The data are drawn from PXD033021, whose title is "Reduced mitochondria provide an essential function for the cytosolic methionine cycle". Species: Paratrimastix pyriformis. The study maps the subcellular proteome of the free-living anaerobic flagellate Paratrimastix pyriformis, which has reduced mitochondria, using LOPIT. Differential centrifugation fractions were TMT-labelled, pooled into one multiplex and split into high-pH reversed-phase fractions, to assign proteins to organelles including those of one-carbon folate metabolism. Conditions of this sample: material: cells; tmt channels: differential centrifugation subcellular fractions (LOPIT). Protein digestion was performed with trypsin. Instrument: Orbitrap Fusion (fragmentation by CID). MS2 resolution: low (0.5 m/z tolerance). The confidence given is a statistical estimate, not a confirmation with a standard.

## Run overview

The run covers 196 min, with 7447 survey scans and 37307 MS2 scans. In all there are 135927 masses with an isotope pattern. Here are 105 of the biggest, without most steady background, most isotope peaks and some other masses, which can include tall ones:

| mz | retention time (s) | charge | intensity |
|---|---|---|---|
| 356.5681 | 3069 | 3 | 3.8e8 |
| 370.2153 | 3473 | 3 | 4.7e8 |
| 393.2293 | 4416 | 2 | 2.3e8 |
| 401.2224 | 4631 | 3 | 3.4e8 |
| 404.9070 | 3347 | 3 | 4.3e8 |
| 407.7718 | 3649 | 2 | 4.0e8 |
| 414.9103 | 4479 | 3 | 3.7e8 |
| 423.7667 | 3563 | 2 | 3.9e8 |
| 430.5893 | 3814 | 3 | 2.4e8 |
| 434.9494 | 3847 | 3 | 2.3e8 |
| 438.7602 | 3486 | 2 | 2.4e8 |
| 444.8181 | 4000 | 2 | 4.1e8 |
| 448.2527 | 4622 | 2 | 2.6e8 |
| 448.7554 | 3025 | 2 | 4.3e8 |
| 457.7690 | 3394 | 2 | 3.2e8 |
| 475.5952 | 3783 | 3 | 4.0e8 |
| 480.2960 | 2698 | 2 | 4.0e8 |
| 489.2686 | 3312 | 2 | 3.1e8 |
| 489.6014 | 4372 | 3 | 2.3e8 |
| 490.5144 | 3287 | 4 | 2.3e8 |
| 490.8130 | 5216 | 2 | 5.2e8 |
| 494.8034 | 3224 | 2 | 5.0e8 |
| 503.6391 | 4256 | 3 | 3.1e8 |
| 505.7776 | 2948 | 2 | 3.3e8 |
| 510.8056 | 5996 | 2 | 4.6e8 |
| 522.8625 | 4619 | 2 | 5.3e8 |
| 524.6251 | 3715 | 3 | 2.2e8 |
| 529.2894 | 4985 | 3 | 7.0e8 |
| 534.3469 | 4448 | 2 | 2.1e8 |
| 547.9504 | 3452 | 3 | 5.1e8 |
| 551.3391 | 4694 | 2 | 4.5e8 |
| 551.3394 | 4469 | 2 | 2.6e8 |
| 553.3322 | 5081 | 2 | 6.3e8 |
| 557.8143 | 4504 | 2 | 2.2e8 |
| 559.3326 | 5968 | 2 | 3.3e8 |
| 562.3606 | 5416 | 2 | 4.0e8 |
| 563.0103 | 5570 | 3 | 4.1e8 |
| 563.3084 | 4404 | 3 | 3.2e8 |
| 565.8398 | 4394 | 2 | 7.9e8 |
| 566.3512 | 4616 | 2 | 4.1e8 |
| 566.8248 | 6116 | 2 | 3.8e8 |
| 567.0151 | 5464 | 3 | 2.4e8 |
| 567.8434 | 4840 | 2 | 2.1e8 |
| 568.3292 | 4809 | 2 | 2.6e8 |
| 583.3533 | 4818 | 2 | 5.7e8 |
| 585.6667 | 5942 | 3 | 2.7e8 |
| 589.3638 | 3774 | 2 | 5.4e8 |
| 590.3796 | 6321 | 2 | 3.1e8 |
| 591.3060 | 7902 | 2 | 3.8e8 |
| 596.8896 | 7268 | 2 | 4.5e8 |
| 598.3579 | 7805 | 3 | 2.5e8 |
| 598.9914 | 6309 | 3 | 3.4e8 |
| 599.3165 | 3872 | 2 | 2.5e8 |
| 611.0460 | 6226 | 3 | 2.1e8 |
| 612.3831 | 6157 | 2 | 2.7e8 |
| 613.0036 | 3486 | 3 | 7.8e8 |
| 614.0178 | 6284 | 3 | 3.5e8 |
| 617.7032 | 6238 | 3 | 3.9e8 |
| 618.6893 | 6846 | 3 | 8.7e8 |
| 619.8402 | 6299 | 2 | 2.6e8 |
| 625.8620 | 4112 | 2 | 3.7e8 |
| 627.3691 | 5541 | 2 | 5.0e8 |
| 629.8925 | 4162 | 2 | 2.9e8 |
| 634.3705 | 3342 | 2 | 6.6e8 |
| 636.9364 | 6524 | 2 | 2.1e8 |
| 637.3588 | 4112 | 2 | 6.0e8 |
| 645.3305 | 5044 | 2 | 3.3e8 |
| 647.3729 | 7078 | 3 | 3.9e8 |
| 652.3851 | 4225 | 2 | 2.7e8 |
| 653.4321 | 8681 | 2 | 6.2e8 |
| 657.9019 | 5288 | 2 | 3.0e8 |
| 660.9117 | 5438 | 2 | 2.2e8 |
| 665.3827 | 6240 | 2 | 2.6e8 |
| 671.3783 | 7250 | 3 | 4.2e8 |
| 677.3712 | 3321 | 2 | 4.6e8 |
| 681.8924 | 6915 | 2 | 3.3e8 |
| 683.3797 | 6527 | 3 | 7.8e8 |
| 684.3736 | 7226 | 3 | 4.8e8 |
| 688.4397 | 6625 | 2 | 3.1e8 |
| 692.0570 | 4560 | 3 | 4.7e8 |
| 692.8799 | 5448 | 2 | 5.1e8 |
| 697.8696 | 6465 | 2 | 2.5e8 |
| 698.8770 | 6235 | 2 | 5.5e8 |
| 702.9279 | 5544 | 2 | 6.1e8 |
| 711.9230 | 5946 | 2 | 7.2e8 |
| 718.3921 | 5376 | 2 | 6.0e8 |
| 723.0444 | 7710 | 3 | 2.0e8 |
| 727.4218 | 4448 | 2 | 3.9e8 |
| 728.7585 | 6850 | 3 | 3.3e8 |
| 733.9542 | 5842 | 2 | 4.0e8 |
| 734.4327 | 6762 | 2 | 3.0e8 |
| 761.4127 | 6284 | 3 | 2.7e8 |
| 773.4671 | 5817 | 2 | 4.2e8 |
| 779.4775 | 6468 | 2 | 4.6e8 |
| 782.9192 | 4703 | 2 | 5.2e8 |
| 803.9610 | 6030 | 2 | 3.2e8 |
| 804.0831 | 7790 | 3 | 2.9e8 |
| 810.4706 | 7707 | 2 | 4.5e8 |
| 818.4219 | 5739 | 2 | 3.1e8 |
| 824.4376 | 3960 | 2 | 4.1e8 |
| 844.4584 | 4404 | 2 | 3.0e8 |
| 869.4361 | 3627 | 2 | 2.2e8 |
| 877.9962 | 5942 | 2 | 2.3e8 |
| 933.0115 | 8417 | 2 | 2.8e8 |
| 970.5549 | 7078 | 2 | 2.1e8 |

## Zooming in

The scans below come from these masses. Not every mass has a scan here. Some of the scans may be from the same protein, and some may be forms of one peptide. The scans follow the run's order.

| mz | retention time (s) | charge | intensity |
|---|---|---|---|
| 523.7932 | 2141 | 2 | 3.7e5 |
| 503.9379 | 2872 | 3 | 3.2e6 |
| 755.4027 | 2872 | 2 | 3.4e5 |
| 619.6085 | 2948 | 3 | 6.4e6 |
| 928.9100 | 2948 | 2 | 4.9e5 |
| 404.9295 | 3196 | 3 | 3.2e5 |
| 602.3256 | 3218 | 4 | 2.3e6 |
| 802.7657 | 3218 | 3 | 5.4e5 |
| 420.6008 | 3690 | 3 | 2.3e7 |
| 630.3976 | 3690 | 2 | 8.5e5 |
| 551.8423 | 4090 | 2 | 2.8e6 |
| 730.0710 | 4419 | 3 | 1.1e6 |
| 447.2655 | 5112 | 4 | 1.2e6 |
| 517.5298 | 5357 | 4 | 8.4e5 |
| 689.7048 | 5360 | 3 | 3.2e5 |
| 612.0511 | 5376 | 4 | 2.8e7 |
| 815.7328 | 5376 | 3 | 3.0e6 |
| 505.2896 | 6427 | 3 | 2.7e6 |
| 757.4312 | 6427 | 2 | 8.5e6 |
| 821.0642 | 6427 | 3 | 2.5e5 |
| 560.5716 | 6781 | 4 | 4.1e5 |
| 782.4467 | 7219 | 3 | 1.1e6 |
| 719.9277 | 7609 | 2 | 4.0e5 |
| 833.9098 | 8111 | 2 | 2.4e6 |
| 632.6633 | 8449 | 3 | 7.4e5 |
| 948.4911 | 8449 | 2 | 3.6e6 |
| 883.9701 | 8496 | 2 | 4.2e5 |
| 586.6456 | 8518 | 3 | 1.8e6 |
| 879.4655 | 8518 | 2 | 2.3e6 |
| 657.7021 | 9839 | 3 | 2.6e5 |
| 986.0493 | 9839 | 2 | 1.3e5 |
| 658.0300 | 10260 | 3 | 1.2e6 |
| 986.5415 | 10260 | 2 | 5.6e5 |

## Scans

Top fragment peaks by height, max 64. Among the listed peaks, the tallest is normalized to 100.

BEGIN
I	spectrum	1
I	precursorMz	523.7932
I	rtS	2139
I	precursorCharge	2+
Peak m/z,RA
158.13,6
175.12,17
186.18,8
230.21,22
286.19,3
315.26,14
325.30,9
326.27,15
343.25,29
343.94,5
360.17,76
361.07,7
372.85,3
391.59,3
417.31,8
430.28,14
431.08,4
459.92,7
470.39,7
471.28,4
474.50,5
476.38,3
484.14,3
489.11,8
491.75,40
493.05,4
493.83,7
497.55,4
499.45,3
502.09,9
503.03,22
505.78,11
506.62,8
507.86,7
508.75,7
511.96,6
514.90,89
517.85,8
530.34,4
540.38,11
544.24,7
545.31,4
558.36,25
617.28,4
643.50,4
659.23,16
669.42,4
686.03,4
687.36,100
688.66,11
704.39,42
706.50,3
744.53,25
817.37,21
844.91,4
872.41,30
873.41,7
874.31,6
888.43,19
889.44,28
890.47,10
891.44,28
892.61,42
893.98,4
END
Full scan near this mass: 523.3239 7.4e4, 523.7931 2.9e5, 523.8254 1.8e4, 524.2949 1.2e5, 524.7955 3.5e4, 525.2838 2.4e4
What each peak is: 175.12 (y1 +R) | 360.17 (y3 +GQ) | 617.28 (y5 +QE) | 704.39 (y6 +S) | 343.25 (b1 +[TMT6plex]-L) | 430.28 (b2 +S) | 558.36 (b3 +Q) | 687.36 (b4 +E) | 744.53 (b5 +G) | 872.41 (b6 +Q) | 158.13 (y1-NH3) | 286.19 (y2-NH3) | 540.38 (b3-H2O) | 669.42 (b4-H2O) | 315.26 (a1) | 530.34 (a3) | 514.90 (precursor-H2O^2+) | 361.07 (y3 13C) | 431.08 (b2 13C) | 873.41 (b6 13C)
Candidates, best first:
- [TMT6plex]-LSQEGQR (firm)
From: 40S ribosomal protein S19-1 (PAPYR_9405, A0ABQ8UC38)

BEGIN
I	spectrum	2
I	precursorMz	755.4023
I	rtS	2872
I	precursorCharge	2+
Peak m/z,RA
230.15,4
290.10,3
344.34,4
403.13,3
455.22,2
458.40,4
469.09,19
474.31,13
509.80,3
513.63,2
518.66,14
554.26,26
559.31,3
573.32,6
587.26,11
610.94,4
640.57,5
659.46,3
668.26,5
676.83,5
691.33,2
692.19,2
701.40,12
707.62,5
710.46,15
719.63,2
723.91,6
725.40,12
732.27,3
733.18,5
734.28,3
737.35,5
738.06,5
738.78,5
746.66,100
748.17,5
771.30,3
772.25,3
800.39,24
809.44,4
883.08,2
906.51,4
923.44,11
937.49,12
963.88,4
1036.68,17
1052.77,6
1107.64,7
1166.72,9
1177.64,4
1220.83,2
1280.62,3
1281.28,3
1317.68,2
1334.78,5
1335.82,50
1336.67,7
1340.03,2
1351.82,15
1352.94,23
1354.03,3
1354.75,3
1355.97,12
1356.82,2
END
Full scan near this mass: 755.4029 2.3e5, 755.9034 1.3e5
What each peak is: 290.10 (y2 +DR) | 403.13 (y3 +I) | 474.31 (y4 +A) | 573.32 (y5 +V) | 710.46 (y6 +H) | 809.44 (y7 +V) | 923.44 (y8 +N) | 1052.77 (y9 +E) | 1166.72 (y10 +N) | 344.34 (b1 +[TMT6plex]-N) | 458.40 (b2 +N) | 587.26 (b3 +E) | 701.40 (b4 +N) | 800.39 (b5 +V) | 937.49 (b6 +H) | 1036.68 (b7 +V) | 1107.64 (b8 +A) | 554.26 (b8^2+) | 1220.83 (b9 +I) | 1335.82 (b10 +D) | 906.51 (y8-NH3) | 1317.68 (b10-H2O) | 559.31 (a3) | 746.66 (precursor-H2O^2+) | 1336.67 (b10 13C)
Candidates, best first:
- [TMT6plex]-NNENVHVAIDR (firm)
From: G domain-containing protein (PAPYR_1202, A0ABQ8UT84)

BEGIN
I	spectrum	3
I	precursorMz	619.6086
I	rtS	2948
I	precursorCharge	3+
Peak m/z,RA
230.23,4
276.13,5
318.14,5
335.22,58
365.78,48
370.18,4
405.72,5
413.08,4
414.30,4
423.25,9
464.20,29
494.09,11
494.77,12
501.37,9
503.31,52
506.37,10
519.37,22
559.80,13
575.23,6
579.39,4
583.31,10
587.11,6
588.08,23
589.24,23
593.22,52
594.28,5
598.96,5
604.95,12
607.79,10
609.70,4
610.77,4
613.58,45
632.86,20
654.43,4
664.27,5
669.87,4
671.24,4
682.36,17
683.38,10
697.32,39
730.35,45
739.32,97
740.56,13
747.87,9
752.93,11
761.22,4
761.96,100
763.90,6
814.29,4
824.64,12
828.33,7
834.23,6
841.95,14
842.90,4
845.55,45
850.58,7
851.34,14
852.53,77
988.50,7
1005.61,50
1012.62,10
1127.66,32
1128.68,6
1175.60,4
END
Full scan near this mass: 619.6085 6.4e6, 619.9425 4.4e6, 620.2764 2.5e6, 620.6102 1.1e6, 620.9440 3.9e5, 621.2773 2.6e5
What each peak is: 335.22 (y2 +C[Carbamidomethyl]R) | 464.20 (y3 +E) | 593.22 (y4 +E) | 730.35 (y5 +H) | 365.78 (y5^2+) | 845.55 (y6 +D) | 423.25 (y6^2+) | 1005.61 (y7 +C[Carbamidomethyl]) | 503.31 (y7^2+) | 559.80 (y8^2+ +I) | 1175.60 (y9 +G) | 588.08 (y9^2+) | 669.87 (y10^2+ +Y) | 763.90 (y12^2+ +TS) | 519.37 (b3 +[TMT6plex]-TTS) | 682.36 (b4 +Y) | 739.32 (b5 +G) | 852.53 (b6 +I) | 1012.62 (b7 +C[Carbamidomethyl]) | 1127.66 (b8 +D) | 632.86 (b9^2+ +H) | 697.32 (b10^2+ +E) | 761.96 (b11^2+ +E) | 841.95 (b12^2+ +C[Carbamidomethyl]) | 318.14 (y2-NH3) | 575.23 (y4-H2O) | 828.33 (y6-NH3) | 579.39 (y9-H2O^2+) | 501.37 (b3-H2O) | 752.93 (b11-H2O^2+) | 654.43 (a4) | 613.58 (precursor-H2O^3+) | 594.28 (y4 13C) | 1128.68 (b8 13C)
Candidates, best first:
- [TMT6plex]-TTSYGIC[Carbamidomethyl]DHEEC[Carbamidomethyl]R (firm)
From: 40S ribosomal protein S15a (PAPYR_7489, A0ABQ8UJZ8)

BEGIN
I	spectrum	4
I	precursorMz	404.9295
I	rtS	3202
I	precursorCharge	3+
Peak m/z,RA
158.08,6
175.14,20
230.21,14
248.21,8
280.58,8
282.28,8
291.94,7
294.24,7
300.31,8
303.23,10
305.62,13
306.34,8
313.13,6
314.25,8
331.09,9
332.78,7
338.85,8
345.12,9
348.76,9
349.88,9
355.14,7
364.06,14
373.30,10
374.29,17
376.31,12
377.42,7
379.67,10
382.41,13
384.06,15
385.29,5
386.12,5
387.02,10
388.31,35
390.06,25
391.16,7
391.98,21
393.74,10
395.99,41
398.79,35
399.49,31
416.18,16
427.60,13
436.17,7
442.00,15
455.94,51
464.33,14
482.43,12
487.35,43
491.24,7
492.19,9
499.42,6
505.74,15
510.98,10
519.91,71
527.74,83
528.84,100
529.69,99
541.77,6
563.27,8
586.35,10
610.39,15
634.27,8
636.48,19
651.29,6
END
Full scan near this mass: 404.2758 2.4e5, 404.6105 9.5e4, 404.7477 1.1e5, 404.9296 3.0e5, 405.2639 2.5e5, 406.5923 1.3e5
What each peak is: 175.14 (y1 +R) | 303.23 (y2 +Q) | 416.18 (y3 +I) | 487.35 (y4 +A) | 586.35 (y5 +V) | 499.42 (b2 +[TMT6plex]-RL) | 314.25 (b3^2+ +Q) | 364.06 (b4^2+ +V) | 399.49 (b5^2+ +A) | 455.94 (b6^2+ +I) | 519.91 (b7^2+ +Q) | 158.08 (y1-NH3) | 610.39 (b3-NH3)
Candidates, best first:
- [TMT6plex]-RLQVAIQR (firm)
From: TBCC domain-containing protein 1 (PAPYR_1300, A0ABQ8UVI7)

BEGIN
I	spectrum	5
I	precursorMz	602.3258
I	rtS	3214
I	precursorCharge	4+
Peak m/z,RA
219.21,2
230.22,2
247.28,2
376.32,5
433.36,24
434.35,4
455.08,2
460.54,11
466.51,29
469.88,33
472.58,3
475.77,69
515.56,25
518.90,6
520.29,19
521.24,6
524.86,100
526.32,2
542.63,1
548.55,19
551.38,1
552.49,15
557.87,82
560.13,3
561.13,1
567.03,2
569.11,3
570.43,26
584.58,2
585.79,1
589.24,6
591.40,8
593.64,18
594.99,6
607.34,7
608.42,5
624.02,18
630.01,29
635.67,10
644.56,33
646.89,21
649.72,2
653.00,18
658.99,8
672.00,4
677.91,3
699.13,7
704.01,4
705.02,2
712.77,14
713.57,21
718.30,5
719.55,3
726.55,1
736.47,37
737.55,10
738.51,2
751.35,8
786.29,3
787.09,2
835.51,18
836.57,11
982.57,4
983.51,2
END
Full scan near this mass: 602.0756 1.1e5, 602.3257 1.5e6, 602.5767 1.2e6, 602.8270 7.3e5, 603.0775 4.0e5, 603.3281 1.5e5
What each peak is: 376.32 (y1 +K[TMT6plex]) | 433.36 (y2 +G) | 520.29 (y3 +S) | 607.34 (y4 +S) | 736.47 (y5 +E) | 835.51 (y6 +V) | 982.57 (y7 +F) | 472.58 (b5^2+) | 552.49 (b6^2+ +C[Carbamidomethyl]) | 644.56 (b8^2+ +PS) | 712.77 (b9^2+ +H) | 475.77 (b9^3+) | 524.86 (b10^3+ +F) | 557.87 (b11^3+ +V) | 630.01 (b13^3+ +ES) | 658.99 (b14^3+ +S) | 635.67 (b8-H2O^2+) | 434.35 (y2 13C) | 521.24 (y3 13C) | 737.55 (y5 13C) | 836.57 (y6 13C) | 983.51 (y7 13C)
Candidates, best first:
- [TMT6plex]-K[TMT6plex]NNGAC[Carbamidomethyl]PSHFVESSGK[TMT6plex] (firm)
From: 40S ribosomal protein S19-1 (PAPYR_9405, A0ABQ8UC38)

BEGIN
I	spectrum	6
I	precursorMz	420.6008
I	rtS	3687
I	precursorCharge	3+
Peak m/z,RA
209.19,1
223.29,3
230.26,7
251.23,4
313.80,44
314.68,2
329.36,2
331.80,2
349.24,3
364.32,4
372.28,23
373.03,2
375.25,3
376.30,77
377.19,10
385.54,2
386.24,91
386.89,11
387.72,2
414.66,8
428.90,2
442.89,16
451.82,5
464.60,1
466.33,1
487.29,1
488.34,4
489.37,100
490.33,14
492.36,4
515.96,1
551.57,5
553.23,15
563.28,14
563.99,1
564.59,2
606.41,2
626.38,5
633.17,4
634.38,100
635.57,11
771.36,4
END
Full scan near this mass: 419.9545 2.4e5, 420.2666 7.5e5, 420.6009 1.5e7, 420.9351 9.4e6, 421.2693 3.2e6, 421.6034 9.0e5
What each peak is: 376.30 (y1 +K[TMT6plex]) | 489.37 (y2 +L) | 626.38 (y3 +H) | 313.80 (y3^2+) | 349.24 (y4^2+ +A) | 492.36 (b2 +[TMT6plex]-VY) | 563.28 (b3 +A) | 634.38 (b4 +A) | 771.36 (b5 +H) | 386.24 (b5^2+) | 442.89 (b6^2+ +L) | 414.66 (precursor-H2O^3+) | 377.19 (y1 13C) | 490.33 (y2 13C) | 635.57 (b4 13C)
Candidates, best first:
- [TMT6plex]-VYAAHLK[TMT6plex] (firm)
From: 40S ribosomal protein S19-1 (PAPYR_9405, A0ABQ8UC38)

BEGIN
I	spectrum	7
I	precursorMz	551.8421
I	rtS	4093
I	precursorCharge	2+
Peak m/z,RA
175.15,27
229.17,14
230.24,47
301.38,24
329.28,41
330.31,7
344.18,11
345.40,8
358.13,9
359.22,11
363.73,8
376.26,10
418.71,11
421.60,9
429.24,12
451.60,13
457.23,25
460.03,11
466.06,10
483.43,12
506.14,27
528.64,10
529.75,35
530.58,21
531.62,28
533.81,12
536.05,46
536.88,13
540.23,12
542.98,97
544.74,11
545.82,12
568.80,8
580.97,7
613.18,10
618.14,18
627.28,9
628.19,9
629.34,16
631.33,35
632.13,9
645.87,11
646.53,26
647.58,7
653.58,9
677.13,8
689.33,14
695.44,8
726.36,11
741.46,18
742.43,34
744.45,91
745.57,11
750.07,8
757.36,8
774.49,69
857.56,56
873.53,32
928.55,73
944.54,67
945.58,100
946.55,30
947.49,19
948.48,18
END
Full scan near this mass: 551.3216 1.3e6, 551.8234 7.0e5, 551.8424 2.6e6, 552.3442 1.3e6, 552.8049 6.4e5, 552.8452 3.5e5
What each peak is: 175.15 (y1 +R) | 359.22 (y3 +LA) | 646.53 (y6 +SSI) | 774.49 (y7 +Q) | 329.28 (b1 +[TMT6plex]-V) | 457.23 (b2 +Q) | 631.33 (b4 +SS) | 744.45 (b5 +I) | 857.56 (b6 +L) | 928.55 (b7 +A) | 229.17 (y2-NH3) | 629.34 (y6-NH3) | 726.36 (b5-H2O) | 429.24 (a2) | 542.98 (precursor-H2O^2+) | 647.58 (y6 13C) | 745.57 (b5 13C)
Candidates, best first:
- [TMT6plex]-VQSSILAR (good)
From: Peroxisomal assembly protein PEX3 (PAPYR_5495, A0ABQ8UHP2)

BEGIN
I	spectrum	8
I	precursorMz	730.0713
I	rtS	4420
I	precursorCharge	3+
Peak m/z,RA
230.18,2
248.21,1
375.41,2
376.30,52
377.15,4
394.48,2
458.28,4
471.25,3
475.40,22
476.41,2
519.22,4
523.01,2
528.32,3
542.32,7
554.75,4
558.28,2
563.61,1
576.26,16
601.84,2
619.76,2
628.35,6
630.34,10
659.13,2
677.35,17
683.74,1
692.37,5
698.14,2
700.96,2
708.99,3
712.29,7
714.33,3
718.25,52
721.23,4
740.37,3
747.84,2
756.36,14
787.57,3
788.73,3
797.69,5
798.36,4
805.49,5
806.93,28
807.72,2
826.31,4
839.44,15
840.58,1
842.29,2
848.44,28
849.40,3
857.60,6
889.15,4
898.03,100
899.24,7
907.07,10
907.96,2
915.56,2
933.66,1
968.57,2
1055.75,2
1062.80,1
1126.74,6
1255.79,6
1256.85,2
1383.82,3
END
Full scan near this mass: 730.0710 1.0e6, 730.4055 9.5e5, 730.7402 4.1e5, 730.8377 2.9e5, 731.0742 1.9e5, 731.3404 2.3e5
What each peak is: 376.30 (y1 +K[TMT6plex]) | 475.40 (y2 +V) | 576.26 (y3 +T) | 677.35 (y4 +T) | 805.49 (y5 +Q) | 471.25 (b2 +[TMT6plex]-IQ) | 542.32 (b3 +A) | 740.37 (b5 +PT) | 797.69 (b6 +G) | 968.57 (b8 +GN) | 1055.75 (b9 +S) | 528.32 (b9^2+) | 1126.74 (b10 +A) | 1255.79 (b11 +E) | 628.35 (b11^2+) | 1383.82 (b12 +Q) | 692.37 (b12^2+) | 756.36 (b13^2+ +Q) | 806.93 (b14^2+ +T) | 857.60 (b15^2+ +T) | 907.07 (b16^2+ +V) | 787.57 (y5-H2O) | 915.56 (y6-H2O) | 848.44 (b15-H2O^2+) | 898.03 (b16-H2O^2+) | 377.15 (y1 13C) | 476.41 (y2 13C) | 1256.85 (b11 13C)
Candidates, best first:
- [TMT6plex]-IQAPTGGNSAEQQTTVK[TMT6plex] (firm)
From: Uncharacterized protein (PAPYR_3452, A0ABQ8UML6)

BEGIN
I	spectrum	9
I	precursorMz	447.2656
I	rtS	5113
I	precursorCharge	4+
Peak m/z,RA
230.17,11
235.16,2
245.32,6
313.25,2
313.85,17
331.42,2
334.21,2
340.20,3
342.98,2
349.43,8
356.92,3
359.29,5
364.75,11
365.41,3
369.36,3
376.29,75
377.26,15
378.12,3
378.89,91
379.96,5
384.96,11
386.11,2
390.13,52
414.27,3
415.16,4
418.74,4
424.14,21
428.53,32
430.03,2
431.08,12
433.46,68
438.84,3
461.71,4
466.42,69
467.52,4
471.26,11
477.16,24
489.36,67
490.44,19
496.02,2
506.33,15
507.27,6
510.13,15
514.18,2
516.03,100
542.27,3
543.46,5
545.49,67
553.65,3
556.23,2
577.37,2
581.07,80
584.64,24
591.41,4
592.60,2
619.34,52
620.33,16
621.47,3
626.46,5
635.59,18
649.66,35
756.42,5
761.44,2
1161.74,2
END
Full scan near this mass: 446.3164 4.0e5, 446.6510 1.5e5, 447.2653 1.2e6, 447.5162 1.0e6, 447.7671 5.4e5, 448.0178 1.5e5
Compared with scan 6, the neutral mass is about 526.25 Da heavier. Recurring here: scan 6's y1, y2, y3, y3^2+ and y4^2+. Shifted by that mass, divided by the ion's charge: scan 6's b5^2+ to 649.66 (b9^2+ here).
What each peak is: 376.29 (y1 +K[TMT6plex]) | 489.36 (y2 +L) | 245.32 (y2^2+) | 626.46 (y3 +H) | 313.85 (y3^2+) | 349.43 (y4^2+ +A) | 384.96 (y5^2+ +A) | 466.42 (y6^2+ +Y) | 516.03 (y7^2+ +V) | 584.64 (y8^2+ +H) | 390.13 (y8^3+) | 506.33 (b2 +[TMT6plex]-EF) | 619.34 (b3 +I) | 756.42 (b4 +H) | 378.89 (b4^2+) | 428.53 (b5^2+ +V) | 510.13 (b6^2+ +Y) | 545.49 (b7^2+ +A) | 581.07 (b8^2+ +A) | 649.66 (b9^2+ +H) | 433.46 (b9^3+) | 591.41 (a3) | 471.26 (y2-H2O or b10^3+) | 377.26 (y1 13C) | 490.44 (y2 13C) | 507.27 (b2 13C) | 620.33 (b3 13C)
Candidates, best first:
- [TMT6plex]-EFIHVYAAHLK[TMT6plex] (firm)
From: 40S ribosomal protein S19-1 (PAPYR_9405, A0ABQ8UC38)

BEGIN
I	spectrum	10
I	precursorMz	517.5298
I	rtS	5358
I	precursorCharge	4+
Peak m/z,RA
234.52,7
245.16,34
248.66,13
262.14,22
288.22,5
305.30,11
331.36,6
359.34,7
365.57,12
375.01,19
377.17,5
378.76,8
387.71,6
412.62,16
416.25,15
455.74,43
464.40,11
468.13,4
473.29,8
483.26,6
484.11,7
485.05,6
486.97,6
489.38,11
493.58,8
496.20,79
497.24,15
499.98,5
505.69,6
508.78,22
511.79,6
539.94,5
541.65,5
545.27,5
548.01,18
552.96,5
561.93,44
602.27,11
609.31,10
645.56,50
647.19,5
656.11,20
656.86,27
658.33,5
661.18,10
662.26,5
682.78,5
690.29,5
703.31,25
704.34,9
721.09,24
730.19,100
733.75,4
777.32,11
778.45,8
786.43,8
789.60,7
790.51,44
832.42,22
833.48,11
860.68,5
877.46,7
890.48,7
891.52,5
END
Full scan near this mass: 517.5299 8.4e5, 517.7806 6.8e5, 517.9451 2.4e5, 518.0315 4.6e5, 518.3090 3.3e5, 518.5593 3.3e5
What each peak is: 288.22 (y2 +LR) | 416.25 (y3 +Q) | 602.27 (y4 +W) | 703.31 (y5 +T) | 832.42 (y6 +E) | 473.29 (y7^2+ +L) | 656.11 (y10^2+ +TQH) | 730.19 (y11^2+ +F) | 786.43 (y12^2+ +I) | 359.34 (b1 +[TMT6plex]-E) | 496.20 (b2 +H) | 248.66 (b2^2+) | 609.31 (b3 +I) | 305.30 (b3^2+) | 378.76 (b4^2+ +F) | 493.58 (b6^2+ +TQ) | 561.93 (b7^2+ +H) | 375.01 (b7^3+) | 682.78 (b9^2+ +LE) | 455.74 (b9^3+) | 489.38 (b10^3+ +T) | 890.48 (b12^2+ +WQ) | 464.40 (y7-H2O^2+) | 497.24 (b2 13C) | 704.34 (y5 13C) | 833.48 (y6 13C)
Candidates, best first:
- [TMT6plex]-EHIFTQHLETWQLR (firm)
From: G domain-containing protein (PAPYR_1202, A0ABQ8UT84)

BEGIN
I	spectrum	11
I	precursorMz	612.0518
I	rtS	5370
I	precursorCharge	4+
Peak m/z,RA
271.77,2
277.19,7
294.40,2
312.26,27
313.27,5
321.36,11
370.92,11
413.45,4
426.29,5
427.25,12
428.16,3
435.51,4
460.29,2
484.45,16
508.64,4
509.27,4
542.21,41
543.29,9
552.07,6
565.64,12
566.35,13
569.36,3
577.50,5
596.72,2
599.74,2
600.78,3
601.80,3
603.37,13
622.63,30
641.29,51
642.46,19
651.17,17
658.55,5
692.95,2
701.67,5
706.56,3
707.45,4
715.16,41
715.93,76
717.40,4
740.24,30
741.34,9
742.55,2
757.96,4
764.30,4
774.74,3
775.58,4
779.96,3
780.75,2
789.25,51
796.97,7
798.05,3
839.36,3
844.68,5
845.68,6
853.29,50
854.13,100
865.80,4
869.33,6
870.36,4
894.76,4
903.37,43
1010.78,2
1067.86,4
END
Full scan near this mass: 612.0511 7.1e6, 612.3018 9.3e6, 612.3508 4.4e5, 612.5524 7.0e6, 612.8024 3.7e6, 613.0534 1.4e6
What each peak is: 312.26 (y2 +HR) | 427.25 (y3 +D) | 542.21 (y4 +D) | 641.29 (y5 +V) | 321.36 (y5^2+) | 370.92 (y6^2+ +V) | 869.33 (y7 +E) | 601.80 (y10^2+ +GEF) | 658.55 (y11^2+ +I) | 796.97 (y13^2+ +NY) | 460.29 (b2 +[TMT6plex]-VM) | 484.45 (b6^2+) | 565.64 (b7^2+ +Y) | 622.63 (b8^2+ +I) | 651.17 (b9^2+ +G) | 715.16 (b10^2+ +E) | 789.25 (b11^2+ +F) | 903.37 (b13^2+ +EV) | 740.24 (y6 or y12^2+) | 853.29 (b5 or b12^2+) | 428.16 (y3 13C) | 543.29 (y4 13C) | 642.46 (y5 13C) | 870.36 (y7 13C)
Candidates, best first:
- [TMT6plex]-VMQQHNYIGEFEVVDDHR (firm)
From: 40S ribosomal protein S15a (PAPYR_7489, A0ABQ8UJZ8)

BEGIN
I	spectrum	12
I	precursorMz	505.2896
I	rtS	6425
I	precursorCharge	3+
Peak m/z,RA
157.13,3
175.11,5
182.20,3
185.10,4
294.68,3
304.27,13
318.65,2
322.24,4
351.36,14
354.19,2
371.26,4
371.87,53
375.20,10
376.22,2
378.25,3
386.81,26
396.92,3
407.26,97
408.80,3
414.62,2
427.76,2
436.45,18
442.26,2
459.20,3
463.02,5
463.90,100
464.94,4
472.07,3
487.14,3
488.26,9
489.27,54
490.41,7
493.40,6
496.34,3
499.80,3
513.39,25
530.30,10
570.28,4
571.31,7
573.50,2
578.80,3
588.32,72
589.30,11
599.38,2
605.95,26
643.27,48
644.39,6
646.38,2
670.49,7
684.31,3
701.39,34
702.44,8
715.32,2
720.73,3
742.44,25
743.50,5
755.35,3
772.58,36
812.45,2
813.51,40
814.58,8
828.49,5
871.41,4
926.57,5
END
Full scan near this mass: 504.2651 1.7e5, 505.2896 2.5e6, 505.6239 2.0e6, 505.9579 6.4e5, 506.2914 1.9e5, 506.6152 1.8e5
What each peak is: 175.11 (y1 +R) | 304.27 (y2 +E) | 375.20 (y3 +A) | 489.27 (y4 +N) | 588.32 (y5 +V) | 294.68 (y5^2+) | 701.39 (y6 +I) | 351.36 (y6^2+) | 772.58 (y7 +A) | 386.81 (y7^2+) | 436.45 (y8^2+ +V) | 459.20 (b2 +[TMT6plex]-ND) | 530.30 (b3 +A) | 643.27 (b4 +L) | 742.44 (b5 +V) | 371.87 (b5^2+) | 813.51 (b6 +A) | 407.26 (b6^2+) | 926.57 (b7 +I) | 463.90 (b7^2+) | 513.39 (b8^2+ +V) | 605.95 (b10^2+ +NA) | 670.49 (b11^2+ +E) | 157.13 (y1-H2O) | 571.31 (y5-NH3) | 442.26 (b2-NH3) | 376.22 (y3 13C) | 490.41 (y4 13C) | 589.30 (y5 13C) | 644.39 (b4 13C) | 702.44 (y6 13C) | 743.50 (b5 13C) | 814.58 (b6 13C)
Candidates, best first:
- [TMT6plex]-NDALVAIVNAER (firm)
From: 40S ribosomal protein S15a (PAPYR_7489, A0ABQ8UJZ8)

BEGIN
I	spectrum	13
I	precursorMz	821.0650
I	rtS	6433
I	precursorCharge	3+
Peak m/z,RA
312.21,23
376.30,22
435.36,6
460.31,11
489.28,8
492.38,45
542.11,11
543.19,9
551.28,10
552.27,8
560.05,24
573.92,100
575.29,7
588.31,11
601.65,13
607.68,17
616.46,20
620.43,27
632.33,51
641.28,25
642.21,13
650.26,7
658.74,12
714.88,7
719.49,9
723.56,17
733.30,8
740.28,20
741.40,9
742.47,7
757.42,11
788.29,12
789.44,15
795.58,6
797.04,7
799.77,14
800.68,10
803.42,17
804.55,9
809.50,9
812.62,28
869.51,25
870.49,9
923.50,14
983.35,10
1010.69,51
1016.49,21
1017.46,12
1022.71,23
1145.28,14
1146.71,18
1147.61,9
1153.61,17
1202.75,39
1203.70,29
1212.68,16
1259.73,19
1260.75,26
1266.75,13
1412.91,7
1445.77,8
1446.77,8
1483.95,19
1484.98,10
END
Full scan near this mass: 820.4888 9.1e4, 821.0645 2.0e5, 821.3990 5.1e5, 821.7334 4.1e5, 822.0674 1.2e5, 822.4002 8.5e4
Against scan 11, the neutral mass is about 16.00 Da heavier. The peaks in common include that scan's y2 and y5. Shifted by that mass, divided by the ion's charge: that scan's b6^2+ to 492.38, b10^2+ to 723.56.
What each peak is: 312.21 (y2 +HR) | 641.28 (y5 +VDD) | 1016.49 (y8 +FEV) | 1202.75 (y10 +GE) | 492.38 (b6^2+) | 1146.71 (b7 +Y) | 1259.73 (b8 +I) | 1445.77 (b10 +GE) | 723.56 (b10^2+) | 658.74 (b9^2+ or y11^2+) | 740.28 (y6 or y12^2+) | 869.51 (y7 or b5) | 642.21 (y5 13C) | 1017.46 (y8 13C) | 1147.61 (b7 13C) | 1203.70 (y10 13C) | 1446.77 (b10 13C)
Candidates, best first:
- [TMT6plex]-VM[Oxidation]QQHNYIGEFEVVDDHR (good)
From: 40S ribosomal protein S15a (PAPYR_7489, A0ABQ8UJZ8)

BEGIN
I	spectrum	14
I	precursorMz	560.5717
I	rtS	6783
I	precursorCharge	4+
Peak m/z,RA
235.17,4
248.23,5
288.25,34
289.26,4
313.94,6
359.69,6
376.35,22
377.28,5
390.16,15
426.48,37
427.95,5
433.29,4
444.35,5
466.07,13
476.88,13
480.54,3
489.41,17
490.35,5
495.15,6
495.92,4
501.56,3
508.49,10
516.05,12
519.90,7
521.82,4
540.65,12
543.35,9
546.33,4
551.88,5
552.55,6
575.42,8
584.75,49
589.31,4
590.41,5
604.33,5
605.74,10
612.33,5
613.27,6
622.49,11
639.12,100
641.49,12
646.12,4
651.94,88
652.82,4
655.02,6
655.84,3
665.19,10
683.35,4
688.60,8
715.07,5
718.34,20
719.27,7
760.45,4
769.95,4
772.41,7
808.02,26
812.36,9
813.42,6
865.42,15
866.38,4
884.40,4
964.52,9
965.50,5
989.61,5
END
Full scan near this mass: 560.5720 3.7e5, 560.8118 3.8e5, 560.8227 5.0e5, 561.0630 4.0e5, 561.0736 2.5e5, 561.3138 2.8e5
Compared with scan 9, this peptide measures about 453.22 Da heavier. Shared peaks include that scan's y1, y2, y7^2+ and y8^3+. Shifted by that mass, divided by the ion's charge: that scan's b4^2+ to 605.74 (b9^2+ here), b5^2+ to 655.02 (b10^2+ here).
What each peak is: 376.35 (y1 +K[TMT6plex]) | 489.41 (y2 +L) | 516.05 (y7^2+) | 390.16 (y8^3+ +H) | 476.88 (y10^3+ +FI) | 444.35 (b2 +[TMT6plex]-DV) | 612.33 (b4 +PA) | 683.35 (b5 +A) | 812.36 (b6 +E) | 605.74 (b9^2+ +FIH) | 655.02 (b10^2+ +V) | 584.75 (y8^2+ or b14^3+) | 377.28 (y1 13C) | 490.35 (y2 13C)
Candidates, best first:
- [TMT6plex]-DVPAAEFIHVYAAHLK[TMT6plex] (firm)
From: 40S ribosomal protein S19-1 (PAPYR_9405, A0ABQ8UC38)

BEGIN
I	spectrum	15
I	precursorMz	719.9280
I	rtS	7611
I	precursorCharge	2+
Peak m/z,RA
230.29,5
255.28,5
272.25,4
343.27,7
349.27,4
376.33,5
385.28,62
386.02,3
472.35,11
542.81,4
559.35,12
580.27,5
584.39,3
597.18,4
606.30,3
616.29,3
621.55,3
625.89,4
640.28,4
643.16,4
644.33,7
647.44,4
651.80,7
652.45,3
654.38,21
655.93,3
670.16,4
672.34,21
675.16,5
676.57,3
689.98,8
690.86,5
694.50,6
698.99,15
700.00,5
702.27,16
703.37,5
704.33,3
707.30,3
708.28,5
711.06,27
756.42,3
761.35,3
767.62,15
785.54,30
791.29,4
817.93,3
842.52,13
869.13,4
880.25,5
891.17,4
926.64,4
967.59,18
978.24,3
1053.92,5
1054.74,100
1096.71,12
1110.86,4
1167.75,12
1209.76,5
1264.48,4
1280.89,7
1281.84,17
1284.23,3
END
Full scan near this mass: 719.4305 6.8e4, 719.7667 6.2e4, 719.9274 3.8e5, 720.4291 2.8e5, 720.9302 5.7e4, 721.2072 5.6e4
What each peak is: 272.25 (y2 +PR) | 385.28 (y3 +L) | 967.59 (y9) | 1096.71 (y10 +E) | 343.27 (b1 +[TMT6plex]-L) | 472.35 (b2 +E) | 559.35 (b3 +S) | 672.34 (b4 +L) | 785.54 (b5 +L) | 842.52 (b6 +G) | 1054.74 (b8 +PD) | 1167.75 (b9 +L) | 580.27 (y5-NH3) | 654.38 (y6 or b4-H2O) | 767.62 (y7 or b5-H2O) | 711.06 (precursor-H2O^2+)
Candidates, best first:
- [TMT6plex]-LESLLGPDLPR (firm)
From: Peroxisomal assembly protein PEX3 (PAPYR_5495, A0ABQ8UHP2)

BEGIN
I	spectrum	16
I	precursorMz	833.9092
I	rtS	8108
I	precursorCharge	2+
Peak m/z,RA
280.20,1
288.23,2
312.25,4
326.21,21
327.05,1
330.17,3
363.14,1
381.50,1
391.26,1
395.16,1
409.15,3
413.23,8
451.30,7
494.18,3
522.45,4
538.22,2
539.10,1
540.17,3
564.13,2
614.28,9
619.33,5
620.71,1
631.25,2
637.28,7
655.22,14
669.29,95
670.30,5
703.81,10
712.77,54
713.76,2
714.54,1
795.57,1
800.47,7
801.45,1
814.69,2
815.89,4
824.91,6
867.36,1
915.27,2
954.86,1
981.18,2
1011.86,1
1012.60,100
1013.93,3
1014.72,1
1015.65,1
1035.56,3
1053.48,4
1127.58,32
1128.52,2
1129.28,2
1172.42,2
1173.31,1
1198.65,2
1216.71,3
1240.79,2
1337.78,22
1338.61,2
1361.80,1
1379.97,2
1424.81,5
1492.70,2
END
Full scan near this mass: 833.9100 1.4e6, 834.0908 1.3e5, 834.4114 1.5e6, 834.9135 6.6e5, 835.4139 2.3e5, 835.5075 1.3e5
What each peak is: 451.30 (y3 +YIR) | 614.28 (y4 +Y) | 800.47 (y5 +W) | 1012.60 (y7 +PD) | 1127.58 (y8 +D) | 1240.79 (y9 +L) | 1337.78 (y10 +P) | 669.29 (y10^2+) | 1424.81 (y11 +S) | 712.77 (y11^2+) | 330.17 (b3 +ELS) | 540.17 (b5 +PL) | 655.22 (b6 +D) | 1053.48 (b9 +PDW) | 1216.71 (b10 +Y) | 1492.70 (b12 +YI) | 703.81 (y11-H2O^2+) | 312.25 (b3-H2O) | 409.15 (b4-H2O) | 522.45 (b5-H2O) | 637.28 (b6-H2O) | 1035.56 (b9-H2O) | 824.91 (precursor-H2O^2+) | 801.45 (y5 13C) | 1128.52 (y8 13C) | 1338.61 (y10 13C)
Candidates, best first:
- ELSPLDPDWYYIR (firm)
From: 40S ribosomal protein S19-1 (PAPYR_9405, A0ABQ8UC38)

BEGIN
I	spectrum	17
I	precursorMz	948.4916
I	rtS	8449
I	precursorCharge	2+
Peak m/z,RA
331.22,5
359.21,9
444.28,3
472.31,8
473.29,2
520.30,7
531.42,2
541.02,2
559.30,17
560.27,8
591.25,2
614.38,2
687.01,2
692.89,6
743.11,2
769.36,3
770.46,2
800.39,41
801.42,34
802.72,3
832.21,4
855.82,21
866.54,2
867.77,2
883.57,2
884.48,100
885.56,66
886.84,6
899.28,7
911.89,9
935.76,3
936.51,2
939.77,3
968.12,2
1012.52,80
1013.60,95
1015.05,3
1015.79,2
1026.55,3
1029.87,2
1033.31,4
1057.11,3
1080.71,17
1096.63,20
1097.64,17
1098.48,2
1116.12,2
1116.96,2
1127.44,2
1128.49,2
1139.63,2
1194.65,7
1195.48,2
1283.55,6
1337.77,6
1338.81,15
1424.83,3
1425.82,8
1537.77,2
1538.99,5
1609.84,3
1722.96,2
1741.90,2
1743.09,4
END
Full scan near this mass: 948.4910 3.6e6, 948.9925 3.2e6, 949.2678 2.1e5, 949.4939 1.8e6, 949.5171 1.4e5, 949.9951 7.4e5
Compared with scan 16, the neutral mass is about 229.16 Da heavier. Shared peaks include scan 16's y4, y5, y7, y8, y10 and y11. Shifted by that mass: scan 16's b3 to 559.30, b6 to 884.48.
What each peak is: 614.38 (y4) | 800.39 (y5 +W) | 1012.52 (y7 +PD) | 1127.44 (y8 +D) | 1337.77 (y10 +PL) | 1424.83 (y11 +S) | 1537.77 (y12 +L) | 359.21 (b1 +[TMT6plex]-E) | 472.31 (b2 +L) | 559.30 (b3 +S) | 884.48 (b6 +PLD) | 1096.63 (b8 +PD) | 866.54 (b6-H2O) | 331.22 (a1) | 444.28 (a2) | 531.42 (a3) | 473.29 (b2 13C) | 560.27 (b3 13C) | 885.56 (b6 13C) | 1097.64 (b8 13C) | 1128.49 (y8 13C)
Candidates, best first:
- [TMT6plex]-ELSPLDPDWYYIR (firm)
From: 40S ribosomal protein S19-1 (PAPYR_9405, A0ABQ8UC38)

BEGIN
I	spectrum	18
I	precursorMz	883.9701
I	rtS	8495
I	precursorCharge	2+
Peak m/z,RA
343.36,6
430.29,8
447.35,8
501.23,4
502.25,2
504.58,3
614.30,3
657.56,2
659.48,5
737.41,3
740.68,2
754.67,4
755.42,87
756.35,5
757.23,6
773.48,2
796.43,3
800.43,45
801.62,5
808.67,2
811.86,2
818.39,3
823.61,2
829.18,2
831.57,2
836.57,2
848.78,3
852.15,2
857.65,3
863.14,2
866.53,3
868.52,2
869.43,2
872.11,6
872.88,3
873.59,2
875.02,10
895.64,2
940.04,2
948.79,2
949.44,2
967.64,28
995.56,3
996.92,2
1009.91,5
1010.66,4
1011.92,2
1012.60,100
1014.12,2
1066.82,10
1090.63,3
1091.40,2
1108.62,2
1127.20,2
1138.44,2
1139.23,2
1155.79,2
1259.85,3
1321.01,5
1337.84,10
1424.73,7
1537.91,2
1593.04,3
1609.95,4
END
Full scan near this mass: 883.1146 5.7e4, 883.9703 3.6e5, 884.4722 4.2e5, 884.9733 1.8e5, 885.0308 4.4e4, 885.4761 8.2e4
Compared with scan 16, this peptide measures about 100.12 Da heavier. The peaks in common include scan 16's y4, y5, y7, y10 and y11. Shifted by that mass: scan 16's b3 to 430.29 (b2 here), b6 to 755.42 (b5 here), b12 to 1593.04 (b11 here).
What each peak is: 614.30 (y4) | 800.43 (y5 +W) | 1012.60 (y7 +PD) | 1337.84 (y10 +PLD) | 1424.73 (y11 +S) | 343.36 (b1 +[TMT6plex]-L) | 430.29 (b2 +S) | 755.42 (b5 +PLD) | 967.64 (b7 +PD) | 1593.04 (b11) | 995.56 (y7-NH3) | 737.41 (b5-H2O) | 875.02 (precursor-H2O^2+) | 756.35 (b5 13C) | 801.62 (y5 13C)
Candidates, best first:
- [TMT6plex]-LSPLDPDWYYIR (firm)
From: 40S ribosomal protein S19-1 (PAPYR_9405, A0ABQ8UC38)

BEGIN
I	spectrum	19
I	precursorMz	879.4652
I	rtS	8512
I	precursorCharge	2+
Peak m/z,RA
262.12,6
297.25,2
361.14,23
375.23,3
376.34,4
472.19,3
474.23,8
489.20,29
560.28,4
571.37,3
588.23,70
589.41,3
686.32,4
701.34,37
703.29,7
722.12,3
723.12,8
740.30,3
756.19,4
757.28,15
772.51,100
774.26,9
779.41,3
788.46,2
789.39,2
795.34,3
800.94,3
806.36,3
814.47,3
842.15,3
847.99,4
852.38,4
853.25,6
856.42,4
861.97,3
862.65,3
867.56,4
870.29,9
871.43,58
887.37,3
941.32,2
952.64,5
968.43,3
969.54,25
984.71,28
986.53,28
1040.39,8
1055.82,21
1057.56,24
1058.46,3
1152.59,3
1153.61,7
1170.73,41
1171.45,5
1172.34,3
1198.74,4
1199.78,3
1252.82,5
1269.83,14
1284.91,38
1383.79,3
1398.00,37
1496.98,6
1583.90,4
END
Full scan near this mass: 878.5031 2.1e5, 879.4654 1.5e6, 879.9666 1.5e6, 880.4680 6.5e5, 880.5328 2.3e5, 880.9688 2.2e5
Relative to scan 12, the neutral mass is about 244.07 Da heavier. Shared peaks include that scan's y3, y4, y6 and y7. Moved by the same mass: scan 12's b2 to 703.29 (b6 here), b3 to 774.26 (b7 here), b4 to 887.37 (b8 here), b5 to 986.53 (b9 here), b6 to 1057.56 (b10 here).
What each peak is: 375.23 (y3 +AER) | 489.20 (y4 +N) | 701.34 (y6 +IV) | 772.51 (y7 +A) | 871.43 (y8 +V) | 984.71 (y9 +L) | 1055.82 (y10 +A) | 1170.73 (y11 +D) | 1284.91 (y12 +N) | 1398.00 (y13 +L) | 1496.98 (y14 +V) | 262.12 (b2 +M[Oxidation]N) | 361.14 (b3 +V) | 474.23 (b4 +L) | 703.29 (b6 +ND) | 774.26 (b7 +A) | 887.37 (b8 +L) | 986.53 (b9 +V) | 1057.56 (b10 +A) | 1269.83 (b12 +IV) | 1383.79 (b13 +N) | 1583.90 (b15 +AE) | 472.19 (y4-NH3) | 686.32 (b6-NH3) | 757.28 (b7-NH3) | 968.43 (b9-H2O) | 969.54 (b9-NH3) | 1040.39 (b10-NH3) | 1252.82 (b12-NH3) | 560.28 (a5) | 588.23 (b5 or y5) | 1058.46 (b10 13C)
Candidates, best first:
- M[Oxidation]NVLNDALVAIVNAER (firm)
From: 40S ribosomal protein S15a (PAPYR_7489, A0ABQ8UJZ8)

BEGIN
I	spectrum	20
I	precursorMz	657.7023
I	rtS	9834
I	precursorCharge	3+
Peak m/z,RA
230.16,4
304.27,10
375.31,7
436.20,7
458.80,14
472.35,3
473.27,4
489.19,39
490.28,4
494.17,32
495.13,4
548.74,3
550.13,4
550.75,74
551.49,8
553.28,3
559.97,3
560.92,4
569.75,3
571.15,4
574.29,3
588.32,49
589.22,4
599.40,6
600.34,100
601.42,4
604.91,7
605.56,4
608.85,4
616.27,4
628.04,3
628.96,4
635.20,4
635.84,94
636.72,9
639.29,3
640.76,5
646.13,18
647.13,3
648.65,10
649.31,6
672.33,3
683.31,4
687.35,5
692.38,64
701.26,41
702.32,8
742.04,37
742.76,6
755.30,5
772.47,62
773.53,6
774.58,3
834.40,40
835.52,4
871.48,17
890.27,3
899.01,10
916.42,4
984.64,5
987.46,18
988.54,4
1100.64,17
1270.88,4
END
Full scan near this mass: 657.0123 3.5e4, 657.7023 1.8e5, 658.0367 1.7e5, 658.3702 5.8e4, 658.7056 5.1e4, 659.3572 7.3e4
Relative to scan 19, the neutral mass is about 213.17 Da heavier. Shared peaks include scan 19's y3, y4, y6, y7, y8 and y9. Moved by the same mass: that scan's b3 to 574.29, b4 to 687.35, b6 to 916.42, b7 to 987.46, b8 to 1100.64.
What each peak is: 304.27 (y2 +ER) | 375.31 (y3 +A) | 489.19 (y4 +N) | 588.32 (y5 +V) | 701.26 (y6 +I) | 772.47 (y7 +A) | 871.48 (y8 +V) | 436.20 (y8^2+) | 984.64 (y9 +L) | 574.29 (b3 +[TMT6plex]-MNV) | 687.35 (b4 +L) | 916.42 (b6 +ND) | 458.80 (b6^2+) | 987.46 (b7 +A) | 1100.64 (b8 +L) | 550.75 (b8^2+) | 600.34 (b9^2+ +V) | 1270.88 (b10 +A) | 635.84 (b10^2+) | 692.38 (b11^2+ +I) | 742.04 (b12^2+ +V) | 834.40 (b14^2+ +NA) | 899.01 (b15^2+ +E) | 490.28 (y4 13C) | 589.22 (y5 13C) | 702.32 (y6 13C) | 773.53 (y7 13C) | 988.54 (b7 13C)
Candidates, best first:
- [TMT6plex]-MNVLNDALVAIVNAER (firm)
From: 40S ribosomal protein S15a (PAPYR_7489, A0ABQ8UJZ8)

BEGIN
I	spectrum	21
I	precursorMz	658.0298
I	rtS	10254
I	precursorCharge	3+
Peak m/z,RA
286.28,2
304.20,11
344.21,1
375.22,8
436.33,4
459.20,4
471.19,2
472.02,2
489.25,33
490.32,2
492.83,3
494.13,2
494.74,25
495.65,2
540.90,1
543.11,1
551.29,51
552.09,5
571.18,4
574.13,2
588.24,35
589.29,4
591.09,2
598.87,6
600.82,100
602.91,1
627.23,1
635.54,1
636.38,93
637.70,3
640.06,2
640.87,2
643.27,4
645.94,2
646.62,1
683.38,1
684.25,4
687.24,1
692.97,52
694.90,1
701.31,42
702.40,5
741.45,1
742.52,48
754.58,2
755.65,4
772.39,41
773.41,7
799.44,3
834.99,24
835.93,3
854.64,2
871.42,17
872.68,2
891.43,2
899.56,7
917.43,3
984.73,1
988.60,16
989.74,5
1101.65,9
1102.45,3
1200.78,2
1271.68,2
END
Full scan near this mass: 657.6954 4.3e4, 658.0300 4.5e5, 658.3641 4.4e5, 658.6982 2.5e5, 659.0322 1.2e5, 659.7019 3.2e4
Against scan 20, this peptide measures about 0.98 Da heavier. Shared peaks include that scan's y2, y3, y4, y5, y6, y7, y8 and y8^2+.
What each peak is: 304.20 (y2 +ER) | 375.22 (y3 +A) | 489.25 (y4 +N) | 588.24 (y5 +V) | 701.31 (y6 +I) | 772.39 (y7 +A) | 871.42 (y8 +V) | 436.33 (y8^2+) | 492.83 (y9^2+ +L) | 643.27 (y12^2+ +N[Deamidated]DA) | 917.43 (b6) | 988.60 (b7 +A) | 494.74 (b7^2+) | 1101.65 (b8 +L) | 551.29 (b8^2+) | 1200.78 (b9 +V) | 600.82 (b9^2+) | 1271.68 (b10 +A) | 636.38 (b10^2+) | 692.97 (b11^2+ +I) | 742.52 (b12^2+ +V) | 799.44 (b13^2+ +N) | 834.99 (b14^2+ +A) | 490.32 (y4 13C) | 589.29 (y5 13C) | 702.40 (y6 13C) | 773.41 (y7 13C) | 989.74 (b7 13C) | 1102.45 (b8 13C)
Candidates, best first:
- [TMT6plex]-MNVLN[Deamidated]DALVAIVNAER (good)
From: 40S ribosomal protein S15a (PAPYR_7489, A0ABQ8UJZ8)

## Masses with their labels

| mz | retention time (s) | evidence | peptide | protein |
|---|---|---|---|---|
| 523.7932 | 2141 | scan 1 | [TMT6plex]-LSQEGQR | 40S ribosomal protein S19-1 (A0ABQ8UC38) |
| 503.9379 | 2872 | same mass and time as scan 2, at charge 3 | [TMT6plex]-NNENVHVAIDR | G domain-containing protein (A0ABQ8UT84) |
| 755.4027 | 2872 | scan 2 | [TMT6plex]-NNENVHVAIDR | G domain-containing protein (A0ABQ8UT84) |
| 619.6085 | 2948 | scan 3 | [TMT6plex]-TTSYGIC[Carbamidomethyl]DHEEC[Carbamidomethyl]R | 40S ribosomal protein S15a (A0ABQ8UJZ8) |
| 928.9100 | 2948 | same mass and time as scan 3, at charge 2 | [TMT6plex]-TTSYGIC[Carbamidomethyl]DHEEC[Carbamidomethyl]R | 40S ribosomal protein S15a (A0ABQ8UJZ8) |
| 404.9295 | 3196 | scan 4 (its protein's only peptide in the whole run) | [TMT6plex]-RLQVAIQR | TBCC domain-containing protein 1 (A0ABQ8UVI7) (rests on one peptide) |
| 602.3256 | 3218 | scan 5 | [TMT6plex]-K[TMT6plex]NNGAC[Carbamidomethyl]PSHFVESSGK[TMT6plex] | 40S ribosomal protein S19-1 (A0ABQ8UC38) |
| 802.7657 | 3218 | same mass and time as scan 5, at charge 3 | [TMT6plex]-K[TMT6plex]NNGAC[Carbamidomethyl]PSHFVESSGK[TMT6plex] | 40S ribosomal protein S19-1 (A0ABQ8UC38) |
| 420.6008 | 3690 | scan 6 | [TMT6plex]-VYAAHLK[TMT6plex] | 40S ribosomal protein S19-1 (A0ABQ8UC38) |
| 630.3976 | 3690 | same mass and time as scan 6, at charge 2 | [TMT6plex]-VYAAHLK[TMT6plex] | 40S ribosomal protein S19-1 (A0ABQ8UC38) |
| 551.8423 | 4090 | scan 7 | [TMT6plex]-VQSSILAR | Peroxisomal assembly protein PEX3 (A0ABQ8UHP2) |
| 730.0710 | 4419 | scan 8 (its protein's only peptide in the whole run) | [TMT6plex]-IQAPTGGNSAEQQTTVK[TMT6plex] | Uncharacterized protein (A0ABQ8UML6) (rests on one peptide) |
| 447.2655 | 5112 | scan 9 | [TMT6plex]-EFIHVYAAHLK[TMT6plex] | 40S ribosomal protein S19-1 (A0ABQ8UC38) |
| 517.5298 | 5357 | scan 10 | [TMT6plex]-EHIFTQHLETWQLR | G domain-containing protein (A0ABQ8UT84) |
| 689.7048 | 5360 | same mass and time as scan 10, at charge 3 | [TMT6plex]-EHIFTQHLETWQLR | G domain-containing protein (A0ABQ8UT84) |
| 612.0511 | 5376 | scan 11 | [TMT6plex]-VMQQHNYIGEFEVVDDHR | 40S ribosomal protein S15a (A0ABQ8UJZ8) |
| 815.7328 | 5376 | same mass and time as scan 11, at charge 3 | [TMT6plex]-VMQQHNYIGEFEVVDDHR | 40S ribosomal protein S15a (A0ABQ8UJZ8) |
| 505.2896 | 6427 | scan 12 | [TMT6plex]-NDALVAIVNAER | 40S ribosomal protein S15a (A0ABQ8UJZ8) |
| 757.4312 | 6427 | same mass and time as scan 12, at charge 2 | [TMT6plex]-NDALVAIVNAER | 40S ribosomal protein S15a (A0ABQ8UJZ8) |
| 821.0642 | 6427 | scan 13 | [TMT6plex]-VM[Oxidation]QQHNYIGEFEVVDDHR | 40S ribosomal protein S15a (A0ABQ8UJZ8) |
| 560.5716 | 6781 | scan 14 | [TMT6plex]-DVPAAEFIHVYAAHLK[TMT6plex] | 40S ribosomal protein S19-1 (A0ABQ8UC38) |
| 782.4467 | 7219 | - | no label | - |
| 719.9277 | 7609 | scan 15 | [TMT6plex]-LESLLGPDLPR | Peroxisomal assembly protein PEX3 (A0ABQ8UHP2) |
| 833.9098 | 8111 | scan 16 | ELSPLDPDWYYIR | 40S ribosomal protein S19-1 (A0ABQ8UC38) |
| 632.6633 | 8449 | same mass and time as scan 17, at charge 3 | [TMT6plex]-ELSPLDPDWYYIR | 40S ribosomal protein S19-1 (A0ABQ8UC38) |
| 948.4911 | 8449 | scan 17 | [TMT6plex]-ELSPLDPDWYYIR | 40S ribosomal protein S19-1 (A0ABQ8UC38) |
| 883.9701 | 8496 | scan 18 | [TMT6plex]-LSPLDPDWYYIR | 40S ribosomal protein S19-1 (A0ABQ8UC38) |
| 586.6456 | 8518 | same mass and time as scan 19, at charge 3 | M[Oxidation]NVLNDALVAIVNAER | 40S ribosomal protein S15a (A0ABQ8UJZ8) |
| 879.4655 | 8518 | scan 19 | M[Oxidation]NVLNDALVAIVNAER | 40S ribosomal protein S15a (A0ABQ8UJZ8) |
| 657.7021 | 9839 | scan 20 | [TMT6plex]-MNVLNDALVAIVNAER | 40S ribosomal protein S15a (A0ABQ8UJZ8) |
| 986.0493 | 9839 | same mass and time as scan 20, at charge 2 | [TMT6plex]-MNVLNDALVAIVNAER | 40S ribosomal protein S15a (A0ABQ8UJZ8) |
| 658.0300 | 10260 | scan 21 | [TMT6plex]-MNVLN[Deamidated]DALVAIVNAER | 40S ribosomal protein S15a (A0ABQ8UJZ8) |
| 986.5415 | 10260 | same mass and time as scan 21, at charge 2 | [TMT6plex]-MNVLN[Deamidated]DALVAIVNAER | 40S ribosomal protein S15a (A0ABQ8UJZ8) |

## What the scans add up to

- Scans 1, 5, 6, 9, 14, 16, 17 and 18: 7 peptides of 40S ribosomal protein S19-1 (PAPYR_9405, A0ABQ8UC38). These scans cover residues 18-33, 54-66, 93-108 and 132-138 of its 182 residues.
- Scans 2 and 10: 2 peptides of G domain-containing protein (PAPYR_1202, A0ABQ8UT84). These scans cover residues 36-49 and 175-185 of its 209 residues.
- Scans 3, 11, 12, 13, 19, 20 and 21: 4 peptides of 40S ribosomal protein S15a (PAPYR_7489, A0ABQ8UJZ8). These scans cover residues 4-19, 40-57 and 105-117 of its 130 residues.
- Scans 7 and 15: 2 peptides of Peroxisomal assembly protein PEX3 (PAPYR_5495, A0ABQ8UHP2). These scans cover residues 129-136 and 219-229 of its 424 residues.